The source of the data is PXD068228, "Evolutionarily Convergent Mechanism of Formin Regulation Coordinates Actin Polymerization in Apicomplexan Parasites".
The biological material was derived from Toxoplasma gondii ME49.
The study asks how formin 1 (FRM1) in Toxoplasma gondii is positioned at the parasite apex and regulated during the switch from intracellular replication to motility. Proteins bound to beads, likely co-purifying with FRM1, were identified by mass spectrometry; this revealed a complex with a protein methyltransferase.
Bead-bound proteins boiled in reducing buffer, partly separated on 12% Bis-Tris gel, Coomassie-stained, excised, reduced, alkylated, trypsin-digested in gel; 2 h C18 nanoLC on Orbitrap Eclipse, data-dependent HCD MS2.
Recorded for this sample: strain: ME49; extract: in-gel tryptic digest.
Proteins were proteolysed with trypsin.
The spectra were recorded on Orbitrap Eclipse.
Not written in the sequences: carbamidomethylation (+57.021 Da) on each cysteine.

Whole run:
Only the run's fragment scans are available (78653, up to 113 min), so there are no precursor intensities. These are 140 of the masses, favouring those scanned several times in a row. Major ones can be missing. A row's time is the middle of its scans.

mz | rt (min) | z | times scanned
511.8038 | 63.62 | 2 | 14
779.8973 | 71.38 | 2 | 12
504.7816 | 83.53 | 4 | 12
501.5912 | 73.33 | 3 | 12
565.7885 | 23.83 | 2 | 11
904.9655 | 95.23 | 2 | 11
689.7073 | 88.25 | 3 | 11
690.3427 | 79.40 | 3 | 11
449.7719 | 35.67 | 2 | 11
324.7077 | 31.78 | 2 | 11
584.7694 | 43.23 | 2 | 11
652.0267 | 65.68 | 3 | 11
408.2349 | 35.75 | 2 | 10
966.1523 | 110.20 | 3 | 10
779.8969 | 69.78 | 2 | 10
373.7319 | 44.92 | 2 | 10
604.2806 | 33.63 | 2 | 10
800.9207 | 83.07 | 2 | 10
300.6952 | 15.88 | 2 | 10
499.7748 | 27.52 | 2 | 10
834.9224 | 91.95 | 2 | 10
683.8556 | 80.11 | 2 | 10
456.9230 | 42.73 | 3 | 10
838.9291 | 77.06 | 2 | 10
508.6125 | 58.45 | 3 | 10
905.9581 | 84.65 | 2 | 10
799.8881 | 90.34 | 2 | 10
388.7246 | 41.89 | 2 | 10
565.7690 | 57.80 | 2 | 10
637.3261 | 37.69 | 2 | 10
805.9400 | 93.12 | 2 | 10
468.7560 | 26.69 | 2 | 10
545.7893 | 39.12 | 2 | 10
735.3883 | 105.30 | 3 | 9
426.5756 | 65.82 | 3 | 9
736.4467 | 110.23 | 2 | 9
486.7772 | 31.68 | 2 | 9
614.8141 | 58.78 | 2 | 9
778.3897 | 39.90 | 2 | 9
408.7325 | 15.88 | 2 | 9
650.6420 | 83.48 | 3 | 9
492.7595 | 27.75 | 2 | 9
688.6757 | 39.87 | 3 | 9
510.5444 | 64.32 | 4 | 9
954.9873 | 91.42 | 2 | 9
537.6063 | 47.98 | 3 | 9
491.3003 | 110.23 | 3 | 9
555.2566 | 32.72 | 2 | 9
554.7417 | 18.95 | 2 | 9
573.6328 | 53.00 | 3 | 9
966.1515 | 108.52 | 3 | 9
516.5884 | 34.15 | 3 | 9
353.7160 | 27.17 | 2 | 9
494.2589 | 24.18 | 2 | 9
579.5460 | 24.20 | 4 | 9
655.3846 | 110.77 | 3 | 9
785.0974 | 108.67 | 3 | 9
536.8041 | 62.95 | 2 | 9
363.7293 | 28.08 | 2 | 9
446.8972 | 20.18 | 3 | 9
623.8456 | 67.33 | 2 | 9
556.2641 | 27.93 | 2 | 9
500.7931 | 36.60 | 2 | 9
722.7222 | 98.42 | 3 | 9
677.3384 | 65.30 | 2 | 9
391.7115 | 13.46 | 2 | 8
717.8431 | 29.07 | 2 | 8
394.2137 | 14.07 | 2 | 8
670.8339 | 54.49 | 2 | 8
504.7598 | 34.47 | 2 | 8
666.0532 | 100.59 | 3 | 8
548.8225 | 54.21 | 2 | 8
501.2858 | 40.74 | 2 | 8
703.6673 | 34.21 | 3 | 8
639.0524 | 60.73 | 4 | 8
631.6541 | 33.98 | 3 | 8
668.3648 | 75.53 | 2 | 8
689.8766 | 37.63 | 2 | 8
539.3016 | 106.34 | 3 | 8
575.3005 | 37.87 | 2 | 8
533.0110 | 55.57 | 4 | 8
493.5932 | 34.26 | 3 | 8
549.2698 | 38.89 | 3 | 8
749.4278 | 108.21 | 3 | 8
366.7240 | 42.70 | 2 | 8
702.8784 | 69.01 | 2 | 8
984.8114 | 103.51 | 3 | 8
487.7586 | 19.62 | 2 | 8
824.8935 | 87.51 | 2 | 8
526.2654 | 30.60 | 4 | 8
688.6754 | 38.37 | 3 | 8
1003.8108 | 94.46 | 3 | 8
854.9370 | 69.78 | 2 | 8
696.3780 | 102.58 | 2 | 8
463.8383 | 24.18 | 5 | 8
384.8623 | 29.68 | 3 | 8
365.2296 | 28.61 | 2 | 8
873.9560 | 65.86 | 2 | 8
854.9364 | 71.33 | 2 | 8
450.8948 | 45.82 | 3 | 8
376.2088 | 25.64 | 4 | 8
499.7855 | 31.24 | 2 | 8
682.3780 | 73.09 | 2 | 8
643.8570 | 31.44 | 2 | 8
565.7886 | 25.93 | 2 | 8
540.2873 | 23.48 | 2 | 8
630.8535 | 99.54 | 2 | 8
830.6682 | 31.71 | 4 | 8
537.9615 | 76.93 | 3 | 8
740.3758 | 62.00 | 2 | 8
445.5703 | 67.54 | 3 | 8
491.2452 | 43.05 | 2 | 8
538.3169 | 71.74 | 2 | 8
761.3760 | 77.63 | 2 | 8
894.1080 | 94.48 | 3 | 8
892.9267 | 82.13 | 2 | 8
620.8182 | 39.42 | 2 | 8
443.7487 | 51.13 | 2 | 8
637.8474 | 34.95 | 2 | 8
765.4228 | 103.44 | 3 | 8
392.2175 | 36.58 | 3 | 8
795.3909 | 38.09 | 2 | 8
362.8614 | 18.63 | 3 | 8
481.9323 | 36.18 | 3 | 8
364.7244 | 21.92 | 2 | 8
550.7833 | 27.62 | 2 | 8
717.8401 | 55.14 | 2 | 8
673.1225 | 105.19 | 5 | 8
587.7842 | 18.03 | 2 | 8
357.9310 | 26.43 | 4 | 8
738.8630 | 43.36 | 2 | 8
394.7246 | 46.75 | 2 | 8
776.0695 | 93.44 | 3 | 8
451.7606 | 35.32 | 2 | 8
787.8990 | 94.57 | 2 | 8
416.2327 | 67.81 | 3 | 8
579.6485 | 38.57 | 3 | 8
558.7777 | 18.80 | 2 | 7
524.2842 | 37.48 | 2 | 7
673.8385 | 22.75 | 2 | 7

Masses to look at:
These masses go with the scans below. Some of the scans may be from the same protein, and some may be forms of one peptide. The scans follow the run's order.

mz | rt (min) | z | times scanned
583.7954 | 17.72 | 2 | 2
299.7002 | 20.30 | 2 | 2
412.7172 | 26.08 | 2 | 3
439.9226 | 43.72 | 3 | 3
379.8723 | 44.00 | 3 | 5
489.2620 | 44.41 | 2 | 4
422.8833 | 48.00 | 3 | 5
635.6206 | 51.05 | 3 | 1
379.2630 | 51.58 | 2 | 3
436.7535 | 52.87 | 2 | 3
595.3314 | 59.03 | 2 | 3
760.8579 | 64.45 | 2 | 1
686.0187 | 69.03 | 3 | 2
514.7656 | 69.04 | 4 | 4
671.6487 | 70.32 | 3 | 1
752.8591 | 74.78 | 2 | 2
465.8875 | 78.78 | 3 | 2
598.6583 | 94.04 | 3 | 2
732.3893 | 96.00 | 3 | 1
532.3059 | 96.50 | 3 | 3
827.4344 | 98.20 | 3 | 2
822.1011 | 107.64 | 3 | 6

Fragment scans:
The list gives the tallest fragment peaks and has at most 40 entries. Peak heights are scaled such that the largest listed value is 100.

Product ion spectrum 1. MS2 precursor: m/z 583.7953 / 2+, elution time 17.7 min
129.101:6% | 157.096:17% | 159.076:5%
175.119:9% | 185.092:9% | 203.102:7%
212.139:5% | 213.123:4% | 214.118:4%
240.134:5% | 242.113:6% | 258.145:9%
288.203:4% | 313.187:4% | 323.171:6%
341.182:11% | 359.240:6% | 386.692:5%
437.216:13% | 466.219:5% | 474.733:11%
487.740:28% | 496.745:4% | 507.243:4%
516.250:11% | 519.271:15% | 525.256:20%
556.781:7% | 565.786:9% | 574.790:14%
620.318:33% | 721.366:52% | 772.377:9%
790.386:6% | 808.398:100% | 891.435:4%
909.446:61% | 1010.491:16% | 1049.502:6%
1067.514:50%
Marked peaks:
mz,ion
129.10,a2
157.10,b2
159.08,internal-GT
175.12,y1
185.09,internal-TT-H2O
203.10,internal-TT
240.13,b3-H2O
258.15,b3
288.20,y2
341.18,b4-H2O
359.24,y3
496.75,y9-H2O++
519.27,y4
525.26,y10-H2O++
574.79,p-H2O++
620.32,y5
721.37,y6
790.39,y7-H2O
808.40,y7
891.44,y8-H2O
909.45,y8
1010.49,y9
1049.50,y10-H2O
1067.51,y10
Matches:
* VGTTSTTCAIR (prob. 99%)
Source protein: phosphatidylserine decarboxylase (TGME49_269920, S8F4I9)

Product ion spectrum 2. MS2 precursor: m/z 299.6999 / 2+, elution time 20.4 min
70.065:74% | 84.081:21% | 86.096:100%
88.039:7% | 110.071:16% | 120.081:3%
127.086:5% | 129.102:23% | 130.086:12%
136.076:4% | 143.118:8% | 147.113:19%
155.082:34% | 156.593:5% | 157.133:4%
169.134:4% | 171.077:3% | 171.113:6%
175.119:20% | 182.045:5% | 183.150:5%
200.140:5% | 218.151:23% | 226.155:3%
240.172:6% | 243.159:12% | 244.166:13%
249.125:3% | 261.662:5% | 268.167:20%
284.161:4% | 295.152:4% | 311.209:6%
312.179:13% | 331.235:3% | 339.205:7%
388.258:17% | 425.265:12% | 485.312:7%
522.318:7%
Marked peaks: none made
Matches: no reliable match

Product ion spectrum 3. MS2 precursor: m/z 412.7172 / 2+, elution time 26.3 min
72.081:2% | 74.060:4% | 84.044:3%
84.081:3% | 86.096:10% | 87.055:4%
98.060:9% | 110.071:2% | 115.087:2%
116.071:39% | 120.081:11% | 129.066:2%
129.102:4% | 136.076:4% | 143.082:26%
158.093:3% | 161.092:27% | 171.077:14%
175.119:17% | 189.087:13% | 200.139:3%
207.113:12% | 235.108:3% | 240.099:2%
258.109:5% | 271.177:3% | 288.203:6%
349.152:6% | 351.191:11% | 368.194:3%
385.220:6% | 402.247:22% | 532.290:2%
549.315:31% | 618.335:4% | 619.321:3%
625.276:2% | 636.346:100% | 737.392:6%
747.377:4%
Marked peaks:
mz,ion
74.06,immonium T
86.10,immonium L/I
87.06,immonium N
120.08,immonium F
158.09,y1-NH3
161.09,a2
171.08,b2-H2O
175.12,y1
189.09,b2
207.11,internal-SF-CO
235.11,internal-SF
258.11,b3-H2O
271.18,y2-NH3
288.20,y2
349.15,internal-SFN
385.22,y3-NH3
402.25,y3
532.29,y4-NH3
549.32,y4
618.34,y5-H2O
619.32,y5-NH3
636.35,y5
737.39,y6
Matches:
* STSFNLR (prob. 99%)
Source protein: phosphatidylserine decarboxylase (TGME49_269920, S8F4I9)

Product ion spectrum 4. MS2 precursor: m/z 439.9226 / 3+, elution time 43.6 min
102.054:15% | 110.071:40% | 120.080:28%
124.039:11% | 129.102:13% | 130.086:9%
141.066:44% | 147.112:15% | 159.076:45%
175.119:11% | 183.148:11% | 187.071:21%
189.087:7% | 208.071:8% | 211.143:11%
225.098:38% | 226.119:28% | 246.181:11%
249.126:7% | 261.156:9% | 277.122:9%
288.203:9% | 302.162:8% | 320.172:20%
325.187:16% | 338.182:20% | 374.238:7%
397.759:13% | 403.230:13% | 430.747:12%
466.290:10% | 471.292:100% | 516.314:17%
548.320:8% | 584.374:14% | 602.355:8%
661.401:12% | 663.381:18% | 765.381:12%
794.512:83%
Marked peaks:
mz,ion
102.05,immonium E
110.07,immonium H
129.10,y1-H2O
130.09,y1-NH3
147.11,y1
159.08,a2
183.15,internal-PI-CO
187.07,b2
211.14,internal-PI
225.10,internal-SH
226.12,internal-PQ
246.18,y2
320.17,internal-ISH-H2O
325.19,internal-PQV
338.18,internal-ISH
374.24,y3
397.76,y7++
466.29,y8++
471.29,y4
584.37,y5
794.51,y7
Matches:
* GEISHPIIPQVK (prob. 99%)
Source protein: phosphatidylserine decarboxylase (TGME49_269920, S8F4I9)

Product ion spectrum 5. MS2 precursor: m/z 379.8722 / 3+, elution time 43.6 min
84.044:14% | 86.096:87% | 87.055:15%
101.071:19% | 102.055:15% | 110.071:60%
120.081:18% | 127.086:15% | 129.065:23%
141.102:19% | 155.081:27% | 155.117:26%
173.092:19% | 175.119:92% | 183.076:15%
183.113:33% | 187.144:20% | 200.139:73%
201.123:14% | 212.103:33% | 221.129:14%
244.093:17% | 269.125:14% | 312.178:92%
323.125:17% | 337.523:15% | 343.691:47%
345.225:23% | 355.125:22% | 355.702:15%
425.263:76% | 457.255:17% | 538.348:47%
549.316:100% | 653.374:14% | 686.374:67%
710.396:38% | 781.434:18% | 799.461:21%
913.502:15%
Marked peaks:
mz,ion
84.04,immonium E-H2O
86.10,immonium L/I
87.06,a1
102.06,immonium E
110.07,immonium H
175.12,y1
200.14,a2
244.09,internal-AGD
312.18,y2
355.70,y6++
425.26,y3
538.35,y4
653.37,y5
710.40,y6
781.43,y7
Matches:
* NLEAGDLLHR (prob. 99%)
Source protein: phosphatidylserine decarboxylase (TGME49_269920, S8F4I9)
Probable co-eluting peptide: AGPNLHGFIGR [z=3] - b2 129.07, y3 345.23, y5 549.32, y6 686.37, y7 799.46, y8 913.50

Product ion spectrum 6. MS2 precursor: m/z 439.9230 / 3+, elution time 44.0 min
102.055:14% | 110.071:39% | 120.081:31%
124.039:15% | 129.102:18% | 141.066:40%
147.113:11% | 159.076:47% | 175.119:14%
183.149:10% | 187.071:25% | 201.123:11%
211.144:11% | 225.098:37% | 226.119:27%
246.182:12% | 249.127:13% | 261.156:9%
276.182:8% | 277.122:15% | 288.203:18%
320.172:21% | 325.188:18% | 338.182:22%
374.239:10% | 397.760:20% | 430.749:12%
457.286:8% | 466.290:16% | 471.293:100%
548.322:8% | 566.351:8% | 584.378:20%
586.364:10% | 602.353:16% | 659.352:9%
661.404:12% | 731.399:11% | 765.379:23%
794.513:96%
Same precursor as scan 4 and at about the same time. The peaks in common include scan 4's y1, y2, y3, y4, y5, y7, y7++ and y8++.
Marked peaks:
mz,ion
102.06,immonium E
110.07,immonium H
129.10,y1-H2O
147.11,y1
159.08,a2
183.15,internal-PI-CO
187.07,b2
201.12,internal-IS
211.14,internal-PI
225.10,internal-SH
226.12,internal-PQ
246.18,y2
320.17,internal-ISH-H2O
325.19,internal-PQV
338.18,internal-ISH
374.24,y3
397.76,y7++
466.29,y8++
471.29,y4
566.35,y10++
584.38,y5
794.51,y7
Matches:
* GEISHPIIPQVK (prob. 99%)
Source protein: phosphatidylserine decarboxylase (TGME49_269920, S8F4I9)

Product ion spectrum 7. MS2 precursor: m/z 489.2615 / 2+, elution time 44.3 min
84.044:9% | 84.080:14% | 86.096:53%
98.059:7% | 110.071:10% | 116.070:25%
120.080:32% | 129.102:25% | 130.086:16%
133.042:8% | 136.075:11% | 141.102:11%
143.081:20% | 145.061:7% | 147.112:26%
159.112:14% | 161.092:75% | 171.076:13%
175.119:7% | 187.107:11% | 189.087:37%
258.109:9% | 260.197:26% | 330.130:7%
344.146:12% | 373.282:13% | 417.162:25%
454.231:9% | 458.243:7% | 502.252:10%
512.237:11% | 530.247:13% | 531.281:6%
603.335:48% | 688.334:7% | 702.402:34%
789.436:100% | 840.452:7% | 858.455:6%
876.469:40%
Marked peaks:
mz,ion
84.08,immonium K-NH3
86.10,immonium L/I
129.10,y1-H2O
130.09,y1-NH3
147.11,y1
159.11,internal-SV-CO
161.09,a2
171.08,b2-H2O
187.11,internal-SV
189.09,b2
258.11,b3-H2O
260.20,y2
330.13,internal-VDD
344.15,internal-DDI
373.28,y3
417.16,internal-SVDD
603.34,y5
702.40,y6
789.44,y7
858.46,y8-H2O
876.47,y8
Matches:
* TSSVDDILK (prob. 99%)
Source protein: phosphatidylserine decarboxylase (TGME49_269920, S8F4I9)

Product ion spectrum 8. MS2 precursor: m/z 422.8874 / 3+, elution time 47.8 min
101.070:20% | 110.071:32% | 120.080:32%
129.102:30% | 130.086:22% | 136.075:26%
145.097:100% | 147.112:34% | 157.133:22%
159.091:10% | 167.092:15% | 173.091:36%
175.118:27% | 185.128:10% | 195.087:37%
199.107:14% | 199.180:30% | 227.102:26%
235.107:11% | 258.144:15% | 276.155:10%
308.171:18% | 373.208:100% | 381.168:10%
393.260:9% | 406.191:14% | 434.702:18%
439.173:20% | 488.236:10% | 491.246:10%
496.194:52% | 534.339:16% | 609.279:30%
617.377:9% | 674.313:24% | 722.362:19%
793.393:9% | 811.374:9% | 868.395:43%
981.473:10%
Marked peaks:
mz,ion
110.07,immonium H
129.10,y1-H2O
130.09,y1-NH3
145.10,a2
147.11,y1
157.13,internal-AL-CO
159.09,immonium W
167.09,internal-GH-CO
173.09,b2
185.13,internal-AL
195.09,internal-GH
199.11,internal-PE-CO
227.10,internal-PE
258.14,y2-H2O
276.16,y2
308.17,internal-IGH
373.21,y3
381.17,internal-GHW
406.19,y6++
434.70,y7++
439.17,internal-HWD
488.24,y4
491.25,y8++
496.19,internal-GHWD
674.31,y5
811.37,y6
868.40,y7
981.47,y8
Matches:
* TALIGHWDPEK (prob. 99%)
Source protein: phosphatidylserine decarboxylase (TGME49_269920, S8F4I9)

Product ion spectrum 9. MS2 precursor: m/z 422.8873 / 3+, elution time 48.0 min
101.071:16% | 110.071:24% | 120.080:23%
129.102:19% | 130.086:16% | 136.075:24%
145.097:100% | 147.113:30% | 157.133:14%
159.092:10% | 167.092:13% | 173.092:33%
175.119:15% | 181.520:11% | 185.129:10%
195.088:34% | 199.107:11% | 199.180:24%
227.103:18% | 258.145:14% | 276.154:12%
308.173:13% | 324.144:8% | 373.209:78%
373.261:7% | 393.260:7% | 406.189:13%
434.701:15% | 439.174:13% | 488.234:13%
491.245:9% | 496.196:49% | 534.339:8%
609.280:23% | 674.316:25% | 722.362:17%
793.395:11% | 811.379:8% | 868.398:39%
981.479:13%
The same precursor as scan 8 and at about the same time. Recurring here: scan 8's y4, y5, y6, y6++, y7, y7++, y8 and y8++.
Marked peaks:
mz,ion
110.07,immonium H
129.10,y1-H2O
130.09,y1-NH3
145.10,a2
147.11,y1
157.13,internal-AL-CO
159.09,immonium W
167.09,internal-GH-CO
173.09,b2
185.13,internal-AL
195.09,internal-GH
199.11,internal-PE-CO
227.10,internal-PE
258.15,y2-H2O
276.15,y2
308.17,internal-IGH
324.14,internal-HW
373.21,y3
406.19,y6++
434.70,y7++
439.17,internal-HWD
488.23,y4
491.25,y8++
496.20,internal-GHWD
674.32,y5
811.38,y6
868.40,y7
981.48,y8
Matches:
* TALIGHWDPEK (prob. 99%)
Source protein: phosphatidylserine decarboxylase (TGME49_269920, S8F4I9)

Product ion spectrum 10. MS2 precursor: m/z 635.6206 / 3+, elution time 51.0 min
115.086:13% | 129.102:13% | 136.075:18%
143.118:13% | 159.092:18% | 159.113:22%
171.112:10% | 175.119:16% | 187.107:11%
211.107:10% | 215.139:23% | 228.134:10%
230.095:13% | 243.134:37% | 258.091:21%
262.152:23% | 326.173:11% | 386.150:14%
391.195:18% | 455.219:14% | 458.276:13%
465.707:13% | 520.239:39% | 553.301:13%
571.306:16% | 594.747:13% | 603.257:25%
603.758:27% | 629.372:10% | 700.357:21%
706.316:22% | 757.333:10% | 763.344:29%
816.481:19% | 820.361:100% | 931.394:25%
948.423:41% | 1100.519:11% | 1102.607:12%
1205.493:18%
Marked peaks:
mz,ion
159.09,immonium W
175.12,y1
215.14,a2
228.13,internal-VQ
230.10,internal-PC-CO
243.13,b2
258.09,internal-PC
262.15,y2
386.15,internal-PCQ
391.20,y3
465.71,y8-H2O++
520.24,y4
553.30,b5-H2O
571.31,b5
594.75,y10-NH3++
603.26,y10++
603.76,y10++ isotope
700.36,b6
706.32,y5
763.34,y6
820.36,y7
931.39,y8-NH3
948.42,y8
1205.49,y10
Matches:
* IEVQTEPCQGGWEESR (prob. 99%)
Source protein: phosphatidylserine decarboxylase (TGME49_269920, S8F4I9)

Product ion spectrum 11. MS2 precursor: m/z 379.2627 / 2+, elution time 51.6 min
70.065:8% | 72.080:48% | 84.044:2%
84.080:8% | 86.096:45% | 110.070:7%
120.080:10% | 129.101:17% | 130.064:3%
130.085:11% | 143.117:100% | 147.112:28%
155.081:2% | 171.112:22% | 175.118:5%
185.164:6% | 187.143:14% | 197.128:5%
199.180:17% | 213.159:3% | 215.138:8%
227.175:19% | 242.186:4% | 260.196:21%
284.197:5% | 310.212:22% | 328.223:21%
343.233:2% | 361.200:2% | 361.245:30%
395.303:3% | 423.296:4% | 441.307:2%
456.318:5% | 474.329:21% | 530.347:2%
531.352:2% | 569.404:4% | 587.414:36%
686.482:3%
Marked peaks:
mz,ion
72.08,immonium V
84.08,immonium K-NH3
86.10,immonium L/I
129.10,y1-H2O
130.09,y1-NH3
143.12,a2
147.11,y1
171.11,b2
185.16,internal-VL-CO
187.14,internal-LT-CO
197.13,internal-LT-H2O
199.18,internal-LL-CO
213.16,internal-VL
215.14,internal-LT
227.18,internal-LL
242.19,y2-H2O
260.20,y2
284.20,b3
310.21,internal-LLT-H2O
328.22,internal-LLT
343.23,y3-H2O
361.25,y3
441.31,internal-LLTL
456.32,y4-H2O
474.33,y4
569.40,y5-H2O
587.41,y5
686.48,y6
Matches:
* AVLLTLK (prob. 99%)
Source protein: phosphatidylserine decarboxylase (TGME49_269920, S8F4I9)

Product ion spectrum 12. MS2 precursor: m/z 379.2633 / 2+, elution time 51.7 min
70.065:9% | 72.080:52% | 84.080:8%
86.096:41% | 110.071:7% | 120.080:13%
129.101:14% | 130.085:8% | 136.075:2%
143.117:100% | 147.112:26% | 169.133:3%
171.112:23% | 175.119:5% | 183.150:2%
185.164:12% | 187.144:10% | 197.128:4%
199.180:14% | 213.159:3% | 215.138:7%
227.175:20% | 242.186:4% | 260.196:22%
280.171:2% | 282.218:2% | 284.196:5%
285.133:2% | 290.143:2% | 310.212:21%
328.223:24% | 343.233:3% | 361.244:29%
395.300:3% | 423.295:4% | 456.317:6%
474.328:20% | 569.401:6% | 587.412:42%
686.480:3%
The same precursor as scan 11 and at about the same time. Shared peaks include scan 11's b2, b3, y1, y2, y3, y4, y5 and y6.
Marked peaks:
mz,ion
72.08,immonium V
84.08,immonium K-NH3
86.10,immonium L/I
129.10,y1-H2O
130.09,y1-NH3
143.12,a2
147.11,y1
171.11,b2
185.16,internal-VL-CO
187.14,internal-LT-CO
197.13,internal-LT-H2O
199.18,internal-LL-CO
213.16,internal-VL
215.14,internal-LT
227.18,internal-LL
242.19,y2-H2O
260.20,y2
284.20,b3
310.21,internal-LLT-H2O
328.22,internal-LLT
343.23,y3-H2O
361.24,y3
456.32,y4-H2O
474.33,y4
569.40,y5-H2O
587.41,y5
686.48,y6
Matches:
* AVLLTLK (prob. 99%)
Source protein: phosphatidylserine decarboxylase (TGME49_269920, S8F4I9)

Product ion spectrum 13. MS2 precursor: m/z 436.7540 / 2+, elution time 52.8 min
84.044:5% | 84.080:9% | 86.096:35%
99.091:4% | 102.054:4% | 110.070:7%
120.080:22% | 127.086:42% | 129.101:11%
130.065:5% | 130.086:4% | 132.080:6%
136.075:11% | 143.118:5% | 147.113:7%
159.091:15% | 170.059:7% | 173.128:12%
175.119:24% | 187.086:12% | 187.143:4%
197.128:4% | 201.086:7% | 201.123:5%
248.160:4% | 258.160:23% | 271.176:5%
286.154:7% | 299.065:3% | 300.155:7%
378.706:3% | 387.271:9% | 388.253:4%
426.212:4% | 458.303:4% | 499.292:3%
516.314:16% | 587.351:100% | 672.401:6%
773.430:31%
Marked peaks:
mz,ion
84.04,immonium E-H2O
86.10,immonium L/I
102.05,immonium E
159.09,immonium W
175.12,y1
201.09,internal-AE
258.16,a2
271.18,y2-NH3
286.15,b2
300.16,internal-AEV
378.71,y6-NH3++
387.27,y3
499.29,y4-NH3
516.31,y4
587.35,y5
773.43,y6
Matches:
* VWAEVLR (prob. 99%)
Source protein: phosphatidylserine decarboxylase (TGME49_269920, S8F4I9)

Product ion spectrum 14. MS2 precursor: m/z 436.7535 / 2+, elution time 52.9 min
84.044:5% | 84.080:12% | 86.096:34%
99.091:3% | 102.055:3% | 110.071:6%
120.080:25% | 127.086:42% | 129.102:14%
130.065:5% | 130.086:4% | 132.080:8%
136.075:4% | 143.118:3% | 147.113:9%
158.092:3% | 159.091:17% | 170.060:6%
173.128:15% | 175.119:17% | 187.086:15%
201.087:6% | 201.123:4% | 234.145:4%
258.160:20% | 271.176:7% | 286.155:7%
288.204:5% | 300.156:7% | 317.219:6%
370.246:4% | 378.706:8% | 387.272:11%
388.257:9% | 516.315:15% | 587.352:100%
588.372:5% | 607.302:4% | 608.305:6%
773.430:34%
Same precursor as scan 13 and at about the same time. Shared peaks include that scan's b2, y1, y3, y4, y5 and y6.
Marked peaks:
mz,ion
84.04,immonium E-H2O
86.10,immonium L/I
102.06,immonium E
158.09,y1-NH3
159.09,immonium W
175.12,y1
201.09,internal-AE
258.16,a2
271.18,y2-NH3
286.16,b2
288.20,y2
300.16,internal-AEV
370.25,y3-NH3
378.71,y6-NH3++
387.27,y3
516.32,y4
587.35,y5
773.43,y6
Matches:
* VWAEVLR (prob. 99%)
Source protein: phosphatidylserine decarboxylase (TGME49_269920, S8F4I9)

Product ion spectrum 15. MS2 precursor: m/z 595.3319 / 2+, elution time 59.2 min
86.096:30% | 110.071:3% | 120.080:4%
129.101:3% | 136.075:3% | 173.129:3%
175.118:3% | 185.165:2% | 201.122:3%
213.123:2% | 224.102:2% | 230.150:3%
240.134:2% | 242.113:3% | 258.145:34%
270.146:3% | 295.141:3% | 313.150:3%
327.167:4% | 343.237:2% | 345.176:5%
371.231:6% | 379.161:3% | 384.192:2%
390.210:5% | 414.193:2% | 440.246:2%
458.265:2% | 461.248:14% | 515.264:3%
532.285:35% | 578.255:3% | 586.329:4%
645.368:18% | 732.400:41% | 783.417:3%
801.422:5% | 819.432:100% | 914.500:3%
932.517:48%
Marked peaks:
mz,ion
86.10,immonium L/I
173.13,internal-LS-CO
175.12,y1
201.12,internal-LS
230.15,a3
240.13,b3-H2O
258.15,b3
343.24,a4
371.23,b4
390.21,y3
440.25,b5-H2O
458.27,b5
461.25,y4
532.29,y5
586.33,p-H2O++
645.37,y6
732.40,y7
801.42,y8-H2O
819.43,y8
914.50,b10
932.52,y9
Matches:
* SGILSSIAANTR (prob. 99%)
Source protein: phosphatidylserine decarboxylase (TGME49_269920, S8F4I9)

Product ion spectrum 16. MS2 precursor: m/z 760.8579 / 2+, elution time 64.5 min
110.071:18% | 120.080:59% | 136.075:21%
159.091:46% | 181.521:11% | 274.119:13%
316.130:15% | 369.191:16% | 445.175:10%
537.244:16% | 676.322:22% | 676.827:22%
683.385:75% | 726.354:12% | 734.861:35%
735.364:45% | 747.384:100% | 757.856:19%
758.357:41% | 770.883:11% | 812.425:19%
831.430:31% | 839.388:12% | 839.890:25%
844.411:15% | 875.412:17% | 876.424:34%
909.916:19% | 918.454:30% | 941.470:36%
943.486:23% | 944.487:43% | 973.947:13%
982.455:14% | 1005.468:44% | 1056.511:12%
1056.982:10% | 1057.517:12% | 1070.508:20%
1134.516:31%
Marked peaks:
mz,ion
159.09,immonium W
369.19,b3-H2O
445.18,internal-WEE
537.24,y5
683.39,y7-CH4SO
747.38,y7
812.43,y8-CH4SO
876.42,y8
941.47,y9-CH4SO
1005.47,y9
1070.51,y10-CH4SO
1134.52,y10
Matches:
* LSWEEEPLGASM(ox)R (prob. 90%)
Source protein: phosphatidylserine decarboxylase (TGME49_269920, S8F4I9)

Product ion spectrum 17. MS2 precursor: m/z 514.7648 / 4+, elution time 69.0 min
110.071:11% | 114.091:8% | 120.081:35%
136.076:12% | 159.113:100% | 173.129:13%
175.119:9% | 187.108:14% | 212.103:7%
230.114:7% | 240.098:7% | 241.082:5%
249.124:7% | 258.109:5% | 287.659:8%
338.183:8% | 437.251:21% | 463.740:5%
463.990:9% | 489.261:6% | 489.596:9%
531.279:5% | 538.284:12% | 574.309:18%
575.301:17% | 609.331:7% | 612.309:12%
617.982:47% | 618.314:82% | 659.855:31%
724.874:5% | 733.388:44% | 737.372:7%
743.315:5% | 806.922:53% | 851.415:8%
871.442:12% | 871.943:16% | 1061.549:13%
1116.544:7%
Marked peaks:
mz,ion
110.07,immonium H
120.08,immonium F
136.08,immonium Y
159.11,a2
175.12,y1
187.11,b2
230.11,internal-QE-CO
240.10,internal-QE-H2O
249.12,internal-FT
258.11,internal-QE
287.66,y4++
338.18,y2
437.25,y3
489.26,y11+++
489.60,y11+++ isotope
531.28,y8++
538.28,y12+++
574.31,y4
609.33,y9++
659.86,y10++
724.87,y11-NH3++
733.39,y11++
737.37,y5
806.92,y12++
851.42,y6
871.44,y13++
871.94,y13++ isotope
1061.55,y8
Matches:
* SVQEFFTRPINYHVYR (prob. 99%)
Source protein: phosphatidylserine decarboxylase (TGME49_269920, S8F4I9)

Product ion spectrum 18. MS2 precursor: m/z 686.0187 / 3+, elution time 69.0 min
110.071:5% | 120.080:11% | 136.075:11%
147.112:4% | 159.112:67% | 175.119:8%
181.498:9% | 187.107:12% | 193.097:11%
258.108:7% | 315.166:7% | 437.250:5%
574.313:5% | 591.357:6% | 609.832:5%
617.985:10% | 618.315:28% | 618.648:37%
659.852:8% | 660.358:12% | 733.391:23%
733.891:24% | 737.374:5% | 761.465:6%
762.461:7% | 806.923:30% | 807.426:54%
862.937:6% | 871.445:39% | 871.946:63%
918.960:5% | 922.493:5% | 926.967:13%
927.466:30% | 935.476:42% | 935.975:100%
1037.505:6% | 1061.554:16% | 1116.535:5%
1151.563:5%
The same neutral mass as scan 17, at another charge and at about the same time. Recurring here: scan 17's y3, y4, y5, y8, y10++, y11++, y12++ and y13++.
Marked peaks:
mz,ion
110.07,immonium H
120.08,immonium F
136.08,immonium Y
159.11,a2
175.12,y1
187.11,b2
258.11,internal-QE
315.17,b3
437.25,y3
574.31,y4
659.85,y10++
660.36,y10++ isotope
733.39,y11++
733.89,y11++ isotope
737.37,y5
806.92,y12++
807.43,y12++ isotope
862.94,y13-NH3++
871.45,y13++
871.95,y13++ isotope
926.97,y14-NH3++
935.48,y14++
1061.55,y8
Matches:
* SVQEFFTRPINYHVYR (prob. 99%)
Source protein: phosphatidylserine decarboxylase (TGME49_269920, S8F4I9)

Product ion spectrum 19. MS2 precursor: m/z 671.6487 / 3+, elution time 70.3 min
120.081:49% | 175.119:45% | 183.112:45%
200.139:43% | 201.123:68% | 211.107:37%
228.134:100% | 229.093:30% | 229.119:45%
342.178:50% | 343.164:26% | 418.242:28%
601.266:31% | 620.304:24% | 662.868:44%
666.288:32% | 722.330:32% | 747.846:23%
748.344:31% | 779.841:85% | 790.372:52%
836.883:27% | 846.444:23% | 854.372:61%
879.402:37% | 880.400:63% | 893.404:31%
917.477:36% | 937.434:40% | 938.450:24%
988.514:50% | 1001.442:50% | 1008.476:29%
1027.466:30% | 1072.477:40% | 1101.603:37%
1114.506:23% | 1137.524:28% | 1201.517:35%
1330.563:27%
Marked peaks:
mz,ion
120.08,immonium F
175.12,y1
200.14,a2
201.12,internal-ID-CO
211.11,b2-NH3
228.13,b2
229.09,internal-NN
229.12,internal-ID
342.18,b3
343.16,internal-NID
418.24,y3
601.27,y10++
620.30,y5
722.33,y12++
747.85,y13-CH4SO++
748.34,y13-CH4SO++ isotope
779.84,y13++
790.37,y7-CH4SO
854.37,y7
893.40,y15++
937.43,y8-CH4SO
1001.44,y8
1008.48,y9-CH4SO
1072.48,y9
1137.52,y10-CH4SO
1201.52,y10
1330.56,y11
Matches:
* LNNIDLEEAFSM(ox)SDKDR (prob. 99%)
Source protein: phosphatidylserine decarboxylase (TGME49_269920, S8F4I9)

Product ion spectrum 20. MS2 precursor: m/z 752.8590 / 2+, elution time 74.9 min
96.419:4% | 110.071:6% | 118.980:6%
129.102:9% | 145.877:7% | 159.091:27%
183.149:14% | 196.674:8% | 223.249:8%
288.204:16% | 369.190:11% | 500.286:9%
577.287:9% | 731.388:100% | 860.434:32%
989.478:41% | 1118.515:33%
Against scan 16, this peptide measures about 16.00 Da lighter. Shifted by that mass: that scan's y7 to 731.39, y8 to 860.43, y9 to 989.48, y10 to 1118.52.
Marked peaks:
mz,ion
159.09,immonium W
369.19,b3-H2O
731.39,y7
860.43,y8
989.48,y9
1118.52,y10
Matches:
* LSWEEEPLGASMR (prob. 90%)
Source protein: phosphatidylserine decarboxylase (TGME49_269920, S8F4I9)

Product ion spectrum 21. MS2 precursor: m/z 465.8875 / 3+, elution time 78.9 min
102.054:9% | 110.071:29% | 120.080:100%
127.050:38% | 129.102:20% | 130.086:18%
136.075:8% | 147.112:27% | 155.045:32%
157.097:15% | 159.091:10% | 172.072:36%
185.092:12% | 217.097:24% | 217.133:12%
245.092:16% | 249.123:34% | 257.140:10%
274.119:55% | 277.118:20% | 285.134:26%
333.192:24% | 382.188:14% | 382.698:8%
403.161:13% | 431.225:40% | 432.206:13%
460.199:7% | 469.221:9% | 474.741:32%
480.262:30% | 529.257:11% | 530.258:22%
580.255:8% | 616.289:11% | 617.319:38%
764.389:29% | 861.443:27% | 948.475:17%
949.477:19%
Marked peaks:
mz,ion
102.05,immonium E
110.07,immonium H
120.08,immonium F
129.10,y1-H2O
130.09,y1-NH3
147.11,y1
155.05,b2-NH3
157.10,internal-SP-CO
159.09,immonium W
172.07,b2
185.09,internal-SP
249.12,internal-FE-CO
257.14,internal-FH-CO
277.12,internal-FE
285.13,internal-FH
333.19,y2
382.19,internal-PFH
382.70,y5++
431.23,y6++
432.21,internal-FHF
469.22,internal-SPFH
474.74,y7++
480.26,y3
529.26,internal-PFHF
530.26,y8-H2O++
617.32,y4
764.39,y5
861.44,y6
948.48,y7
949.48,y7 isotope
Matches:
* GNFESPFHFWK (prob. 99%)
Source protein: phosphatidylserine decarboxylase (TGME49_269920, S8F4I9)

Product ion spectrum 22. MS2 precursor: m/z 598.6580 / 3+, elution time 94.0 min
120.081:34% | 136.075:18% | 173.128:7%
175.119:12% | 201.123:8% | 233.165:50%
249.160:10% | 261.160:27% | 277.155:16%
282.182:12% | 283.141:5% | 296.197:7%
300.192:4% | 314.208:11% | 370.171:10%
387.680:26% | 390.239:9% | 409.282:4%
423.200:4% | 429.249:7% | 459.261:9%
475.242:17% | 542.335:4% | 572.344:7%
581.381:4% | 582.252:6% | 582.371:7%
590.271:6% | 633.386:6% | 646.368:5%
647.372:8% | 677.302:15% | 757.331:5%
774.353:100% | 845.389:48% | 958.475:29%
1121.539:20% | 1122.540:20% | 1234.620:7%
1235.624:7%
Marked peaks:
mz,ion
120.08,immonium F
136.08,immonium Y
173.13,internal-SI-CO
175.12,y1
201.12,internal-SI
233.17,a2
249.16,internal-LY-CO
261.16,b2
277.16,internal-LY
282.18,internal-LAP
296.20,internal-SIL-H2O
300.19,internal-VSI
314.21,internal-SIL
387.68,y6++
390.24,internal-ILY
423.20,y7++
429.25,b4-H2O
475.24,y3
542.34,b5-H2O
590.27,y4
677.30,y5
757.33,y6-NH3
774.35,y6
845.39,y7
958.48,y8
1121.54,y9
1122.54,y9 isotope
1234.62,y10
1235.62,y10 isotope
Matches:
* LFVSILYLAPSDYHR (prob. 99%)
Source protein: phosphatidylserine decarboxylase (TGME49_269920, S8F4I9)

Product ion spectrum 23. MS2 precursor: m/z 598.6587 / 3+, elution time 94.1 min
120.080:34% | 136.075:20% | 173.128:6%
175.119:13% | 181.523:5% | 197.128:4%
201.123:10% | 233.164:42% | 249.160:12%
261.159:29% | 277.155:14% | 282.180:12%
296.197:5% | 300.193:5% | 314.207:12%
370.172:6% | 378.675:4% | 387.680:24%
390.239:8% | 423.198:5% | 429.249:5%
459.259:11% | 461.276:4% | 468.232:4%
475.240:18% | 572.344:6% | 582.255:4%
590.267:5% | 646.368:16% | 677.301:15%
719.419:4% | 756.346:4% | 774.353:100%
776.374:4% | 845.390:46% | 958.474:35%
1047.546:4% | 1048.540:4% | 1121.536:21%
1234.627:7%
Same precursor as scan 22 and at about the same time. Recurring here: that scan's y5, y6, y6++, y7, y7++, y8, y9 and y10.
Marked peaks:
mz,ion
120.08,immonium F
136.08,immonium Y
173.13,internal-SI-CO
175.12,y1
201.12,internal-SI
233.16,a2
249.16,internal-LY-CO
261.16,b2
277.16,internal-LY
282.18,internal-LAP
296.20,internal-SIL-H2O
300.19,internal-VSI
314.21,internal-SIL
378.68,y6-H2O++
387.68,y6++
390.24,internal-ILY
423.20,y7++
429.25,b4-H2O
461.28,internal-LYLA
475.24,y3
590.27,y4
677.30,y5
756.35,y6-H2O
774.35,y6
845.39,y7
958.47,y8
1121.54,y9
1234.63,y10
Matches:
* LFVSILYLAPSDYHR (prob. 99%)
Source protein: phosphatidylserine decarboxylase (TGME49_269920, S8F4I9)

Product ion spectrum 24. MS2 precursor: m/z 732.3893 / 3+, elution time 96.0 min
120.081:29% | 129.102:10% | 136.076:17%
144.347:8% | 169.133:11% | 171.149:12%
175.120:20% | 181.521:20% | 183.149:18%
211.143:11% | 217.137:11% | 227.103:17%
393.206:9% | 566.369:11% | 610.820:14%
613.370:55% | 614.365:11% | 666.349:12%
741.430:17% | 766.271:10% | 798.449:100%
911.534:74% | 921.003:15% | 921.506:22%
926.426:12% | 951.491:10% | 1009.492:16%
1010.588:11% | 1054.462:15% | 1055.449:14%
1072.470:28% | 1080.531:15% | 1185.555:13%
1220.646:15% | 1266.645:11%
Marked peaks:
mz,ion
175.12,y1
227.10,internal-PE
613.37,y5
741.43,y6
798.45,y7
911.53,y8
1054.46,b10-H2O
1055.45,b10-NH3
1072.47,b10
1185.56,b11
Matches:
* WATENGNLGELVLGQPEVLR (prob. 90%)
Source protein: phosphatidylserine decarboxylase (TGME49_269920, S8F4I9)

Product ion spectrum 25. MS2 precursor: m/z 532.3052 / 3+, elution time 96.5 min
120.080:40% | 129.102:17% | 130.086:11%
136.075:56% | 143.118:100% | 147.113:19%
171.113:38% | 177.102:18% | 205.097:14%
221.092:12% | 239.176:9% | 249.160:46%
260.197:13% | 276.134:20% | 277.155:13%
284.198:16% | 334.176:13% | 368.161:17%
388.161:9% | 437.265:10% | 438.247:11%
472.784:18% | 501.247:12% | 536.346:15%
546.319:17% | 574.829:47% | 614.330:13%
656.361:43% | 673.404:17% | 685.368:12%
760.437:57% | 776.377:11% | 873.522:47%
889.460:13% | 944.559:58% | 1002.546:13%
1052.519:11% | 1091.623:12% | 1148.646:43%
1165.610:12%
Marked peaks:
mz,ion
120.08,immonium F
129.10,y1-H2O
130.09,y1-NH3
136.08,immonium Y
143.12,a2
147.11,y1
171.11,b2
177.10,internal-GF-CO
205.10,internal-GF
221.09,internal-YG
249.16,internal-LY-CO
260.20,y2
276.13,internal-GFA
277.16,internal-LY
284.20,b3
334.18,internal-LYG
368.16,internal-YGF
388.16,internal-SHY
437.27,y7++
472.78,y8++
501.25,internal-LSHY
536.35,y4
546.32,y9++
574.83,y10++
656.36,y11++
673.40,y5
760.44,y6
873.52,y7
944.56,y8
1091.62,y9
1148.65,y10
Matches:
* GLLYGFALSHYLLK (prob. 99%)
Source protein: phosphatidylserine decarboxylase (TGME49_269920, S8F4I9)

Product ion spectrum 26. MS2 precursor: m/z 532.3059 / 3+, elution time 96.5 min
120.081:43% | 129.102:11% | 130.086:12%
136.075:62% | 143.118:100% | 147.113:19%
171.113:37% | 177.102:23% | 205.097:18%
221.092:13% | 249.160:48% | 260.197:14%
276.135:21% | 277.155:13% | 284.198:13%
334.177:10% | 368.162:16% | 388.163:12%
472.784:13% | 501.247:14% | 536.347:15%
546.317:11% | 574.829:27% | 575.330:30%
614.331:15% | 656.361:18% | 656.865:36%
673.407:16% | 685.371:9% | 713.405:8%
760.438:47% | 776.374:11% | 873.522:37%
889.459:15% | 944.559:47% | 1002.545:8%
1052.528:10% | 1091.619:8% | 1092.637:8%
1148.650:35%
Same precursor as scan 25 and at about the same time. Shared peaks include that scan's y7, y8, y8++, y9, y9++, y10, y10++ and y11++.
Marked peaks:
mz,ion
120.08,immonium F
129.10,y1-H2O
130.09,y1-NH3
136.08,immonium Y
143.12,a2
147.11,y1
171.11,b2
177.10,internal-GF-CO
205.10,internal-GF
221.09,internal-YG
249.16,internal-LY-CO
260.20,y2
276.14,internal-GFA
277.16,internal-LY
284.20,b3
334.18,internal-LYG
368.16,internal-YGF
388.16,internal-SHY
472.78,y8++
501.25,internal-LSHY
536.35,y4
546.32,y9++
574.83,y10++
575.33,y10++ isotope
656.36,y11++
673.41,y5
760.44,y6
873.52,y7
944.56,y8
1091.62,y9
1148.65,y10
Matches:
* GLLYGFALSHYLLK (prob. 99%)
Source protein: phosphatidylserine decarboxylase (TGME49_269920, S8F4I9)

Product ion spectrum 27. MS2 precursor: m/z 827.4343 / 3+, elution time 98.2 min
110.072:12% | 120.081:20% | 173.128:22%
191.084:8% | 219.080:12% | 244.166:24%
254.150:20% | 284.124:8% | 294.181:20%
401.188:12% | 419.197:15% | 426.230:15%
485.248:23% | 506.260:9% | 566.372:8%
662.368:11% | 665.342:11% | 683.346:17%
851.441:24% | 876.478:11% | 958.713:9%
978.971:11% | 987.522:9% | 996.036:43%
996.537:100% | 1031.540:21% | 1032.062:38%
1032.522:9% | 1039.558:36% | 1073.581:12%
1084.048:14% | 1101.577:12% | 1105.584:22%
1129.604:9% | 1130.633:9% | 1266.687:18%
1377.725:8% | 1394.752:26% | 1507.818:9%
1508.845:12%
Marked peaks:
mz,ion
120.08,immonium F
191.08,internal-M(ox)A-CO
219.08,internal-M(ox)A
244.17,a3
254.15,b3-H2O
284.12,internal-PAD
294.18,y2
401.19,b4-H2O
419.20,b4
506.26,y4
662.37,y5
876.48,y7
987.52,y17-NH3++
996.04,y17++
996.54,y17++ isotope
1031.54,y18++
1039.56,y8
1266.69,y10
1377.73,y11-NH3
1394.75,y11
1507.82,y12
Matches:
* ASIM(ox)APADSLIQNIYTIRPDFK (prob. 90%)
Source protein: phosphatidylserine decarboxylase (TGME49_269920, S8F4I9)

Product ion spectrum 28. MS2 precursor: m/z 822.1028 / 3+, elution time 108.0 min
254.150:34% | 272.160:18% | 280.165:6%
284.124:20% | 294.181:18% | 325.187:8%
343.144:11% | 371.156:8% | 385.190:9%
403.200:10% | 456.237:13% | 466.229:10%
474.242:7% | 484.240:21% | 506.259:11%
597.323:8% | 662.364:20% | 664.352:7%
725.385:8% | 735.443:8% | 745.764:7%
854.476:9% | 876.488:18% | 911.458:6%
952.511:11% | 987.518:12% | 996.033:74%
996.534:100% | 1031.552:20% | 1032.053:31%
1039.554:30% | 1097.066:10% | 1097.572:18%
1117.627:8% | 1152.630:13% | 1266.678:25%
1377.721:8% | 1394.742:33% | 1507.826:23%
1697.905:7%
Relative to scan 27, this peptide measures about 15.99 Da lighter. The peaks in common include scan 27's y5, y7, y8, y10, y11, y12, y17++ and y18++. Shifted by that mass: that scan's b4 to 403.20.
Marked peaks:
mz,ion
254.15,b3-H2O
272.16,b3
284.12,internal-PAD
294.18,y2
371.16,internal-PADS
385.19,b4-H2O
403.20,b4
474.24,b5
484.24,internal-PADSL
506.26,y4
597.32,internal-PADSLI
662.36,y5
854.48,y14++
876.49,y7
987.52,y17-NH3++
996.03,y17++
996.53,y17++ isotope
1031.55,y18++
1032.05,y18++ isotope
1039.55,y8
1097.07,y19++
1097.57,y19++ isotope
1152.63,y9
1266.68,y10
1377.72,y11-NH3
1394.74,y11
1507.83,y12
Matches:
* ASIMAPADSLIQNIYTIRPDFK (prob. 99%)
Source protein: phosphatidylserine decarboxylase (TGME49_269920, S8F4I9)

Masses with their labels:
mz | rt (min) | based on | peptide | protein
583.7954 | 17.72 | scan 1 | VGTTSTTCAIR | phosphatidylserine decarboxylase (S8F4I9)
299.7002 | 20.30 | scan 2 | unknown | -
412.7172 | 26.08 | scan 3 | STSFNLR | phosphatidylserine decarboxylase (S8F4I9)
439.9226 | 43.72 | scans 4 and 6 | GEISHPIIPQVK | phosphatidylserine decarboxylase (S8F4I9)
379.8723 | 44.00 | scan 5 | NLEAGDLLHR | phosphatidylserine decarboxylase (S8F4I9)
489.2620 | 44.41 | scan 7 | TSSVDDILK | phosphatidylserine decarboxylase (S8F4I9)
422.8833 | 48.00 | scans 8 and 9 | TALIGHWDPEK | phosphatidylserine decarboxylase (S8F4I9)
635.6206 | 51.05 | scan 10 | IEVQTEPCQGGWEESR | phosphatidylserine decarboxylase (S8F4I9)
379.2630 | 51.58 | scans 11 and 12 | AVLLTLK | phosphatidylserine decarboxylase (S8F4I9)
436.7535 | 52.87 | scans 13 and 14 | VWAEVLR | phosphatidylserine decarboxylase (S8F4I9)
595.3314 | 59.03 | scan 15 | SGILSSIAANTR | phosphatidylserine decarboxylase (S8F4I9)
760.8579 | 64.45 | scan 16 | LSWEEEPLGASM(ox)R | phosphatidylserine decarboxylase (S8F4I9)
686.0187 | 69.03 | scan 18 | SVQEFFTRPINYHVYR | phosphatidylserine decarboxylase (S8F4I9)
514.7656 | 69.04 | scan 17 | SVQEFFTRPINYHVYR | phosphatidylserine decarboxylase (S8F4I9)
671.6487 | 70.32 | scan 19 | LNNIDLEEAFSM(ox)SDKDR | phosphatidylserine decarboxylase (S8F4I9)
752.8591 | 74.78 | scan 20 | LSWEEEPLGASMR | phosphatidylserine decarboxylase (S8F4I9)
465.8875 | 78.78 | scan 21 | GNFESPFHFWK | phosphatidylserine decarboxylase (S8F4I9)
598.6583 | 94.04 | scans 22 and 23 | LFVSILYLAPSDYHR | phosphatidylserine decarboxylase (S8F4I9)
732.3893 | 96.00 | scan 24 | WATENGNLGELVLGQPEVLR | phosphatidylserine decarboxylase (S8F4I9)
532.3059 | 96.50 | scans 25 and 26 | GLLYGFALSHYLLK | phosphatidylserine decarboxylase (S8F4I9)
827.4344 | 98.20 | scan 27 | ASIM(ox)APADSLIQNIYTIRPDFK | phosphatidylserine decarboxylase (S8F4I9)
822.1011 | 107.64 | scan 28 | ASIMAPADSLIQNIYTIRPDFK | phosphatidylserine decarboxylase (S8F4I9)

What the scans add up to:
- Scans 1, 3, 4, 5, 6, 7, 8, 9, 10, 11, 12, 13, 14, 15, 16, 17, 18, 19, 20, 21, 22, 23, 24, 25, 26, 27 and 28: 18 peptides of phosphatidylserine decarboxylase (TGME49_269920, S8F4I9). These scans cover residues 411-422, 447-463, 472-487, 493-533, 554-568, 594-603, 607-617, 639-651, 732-742, 747-755, 771-777, 782-795, 797-816, 897-903 and 923-949 of its 968 residues.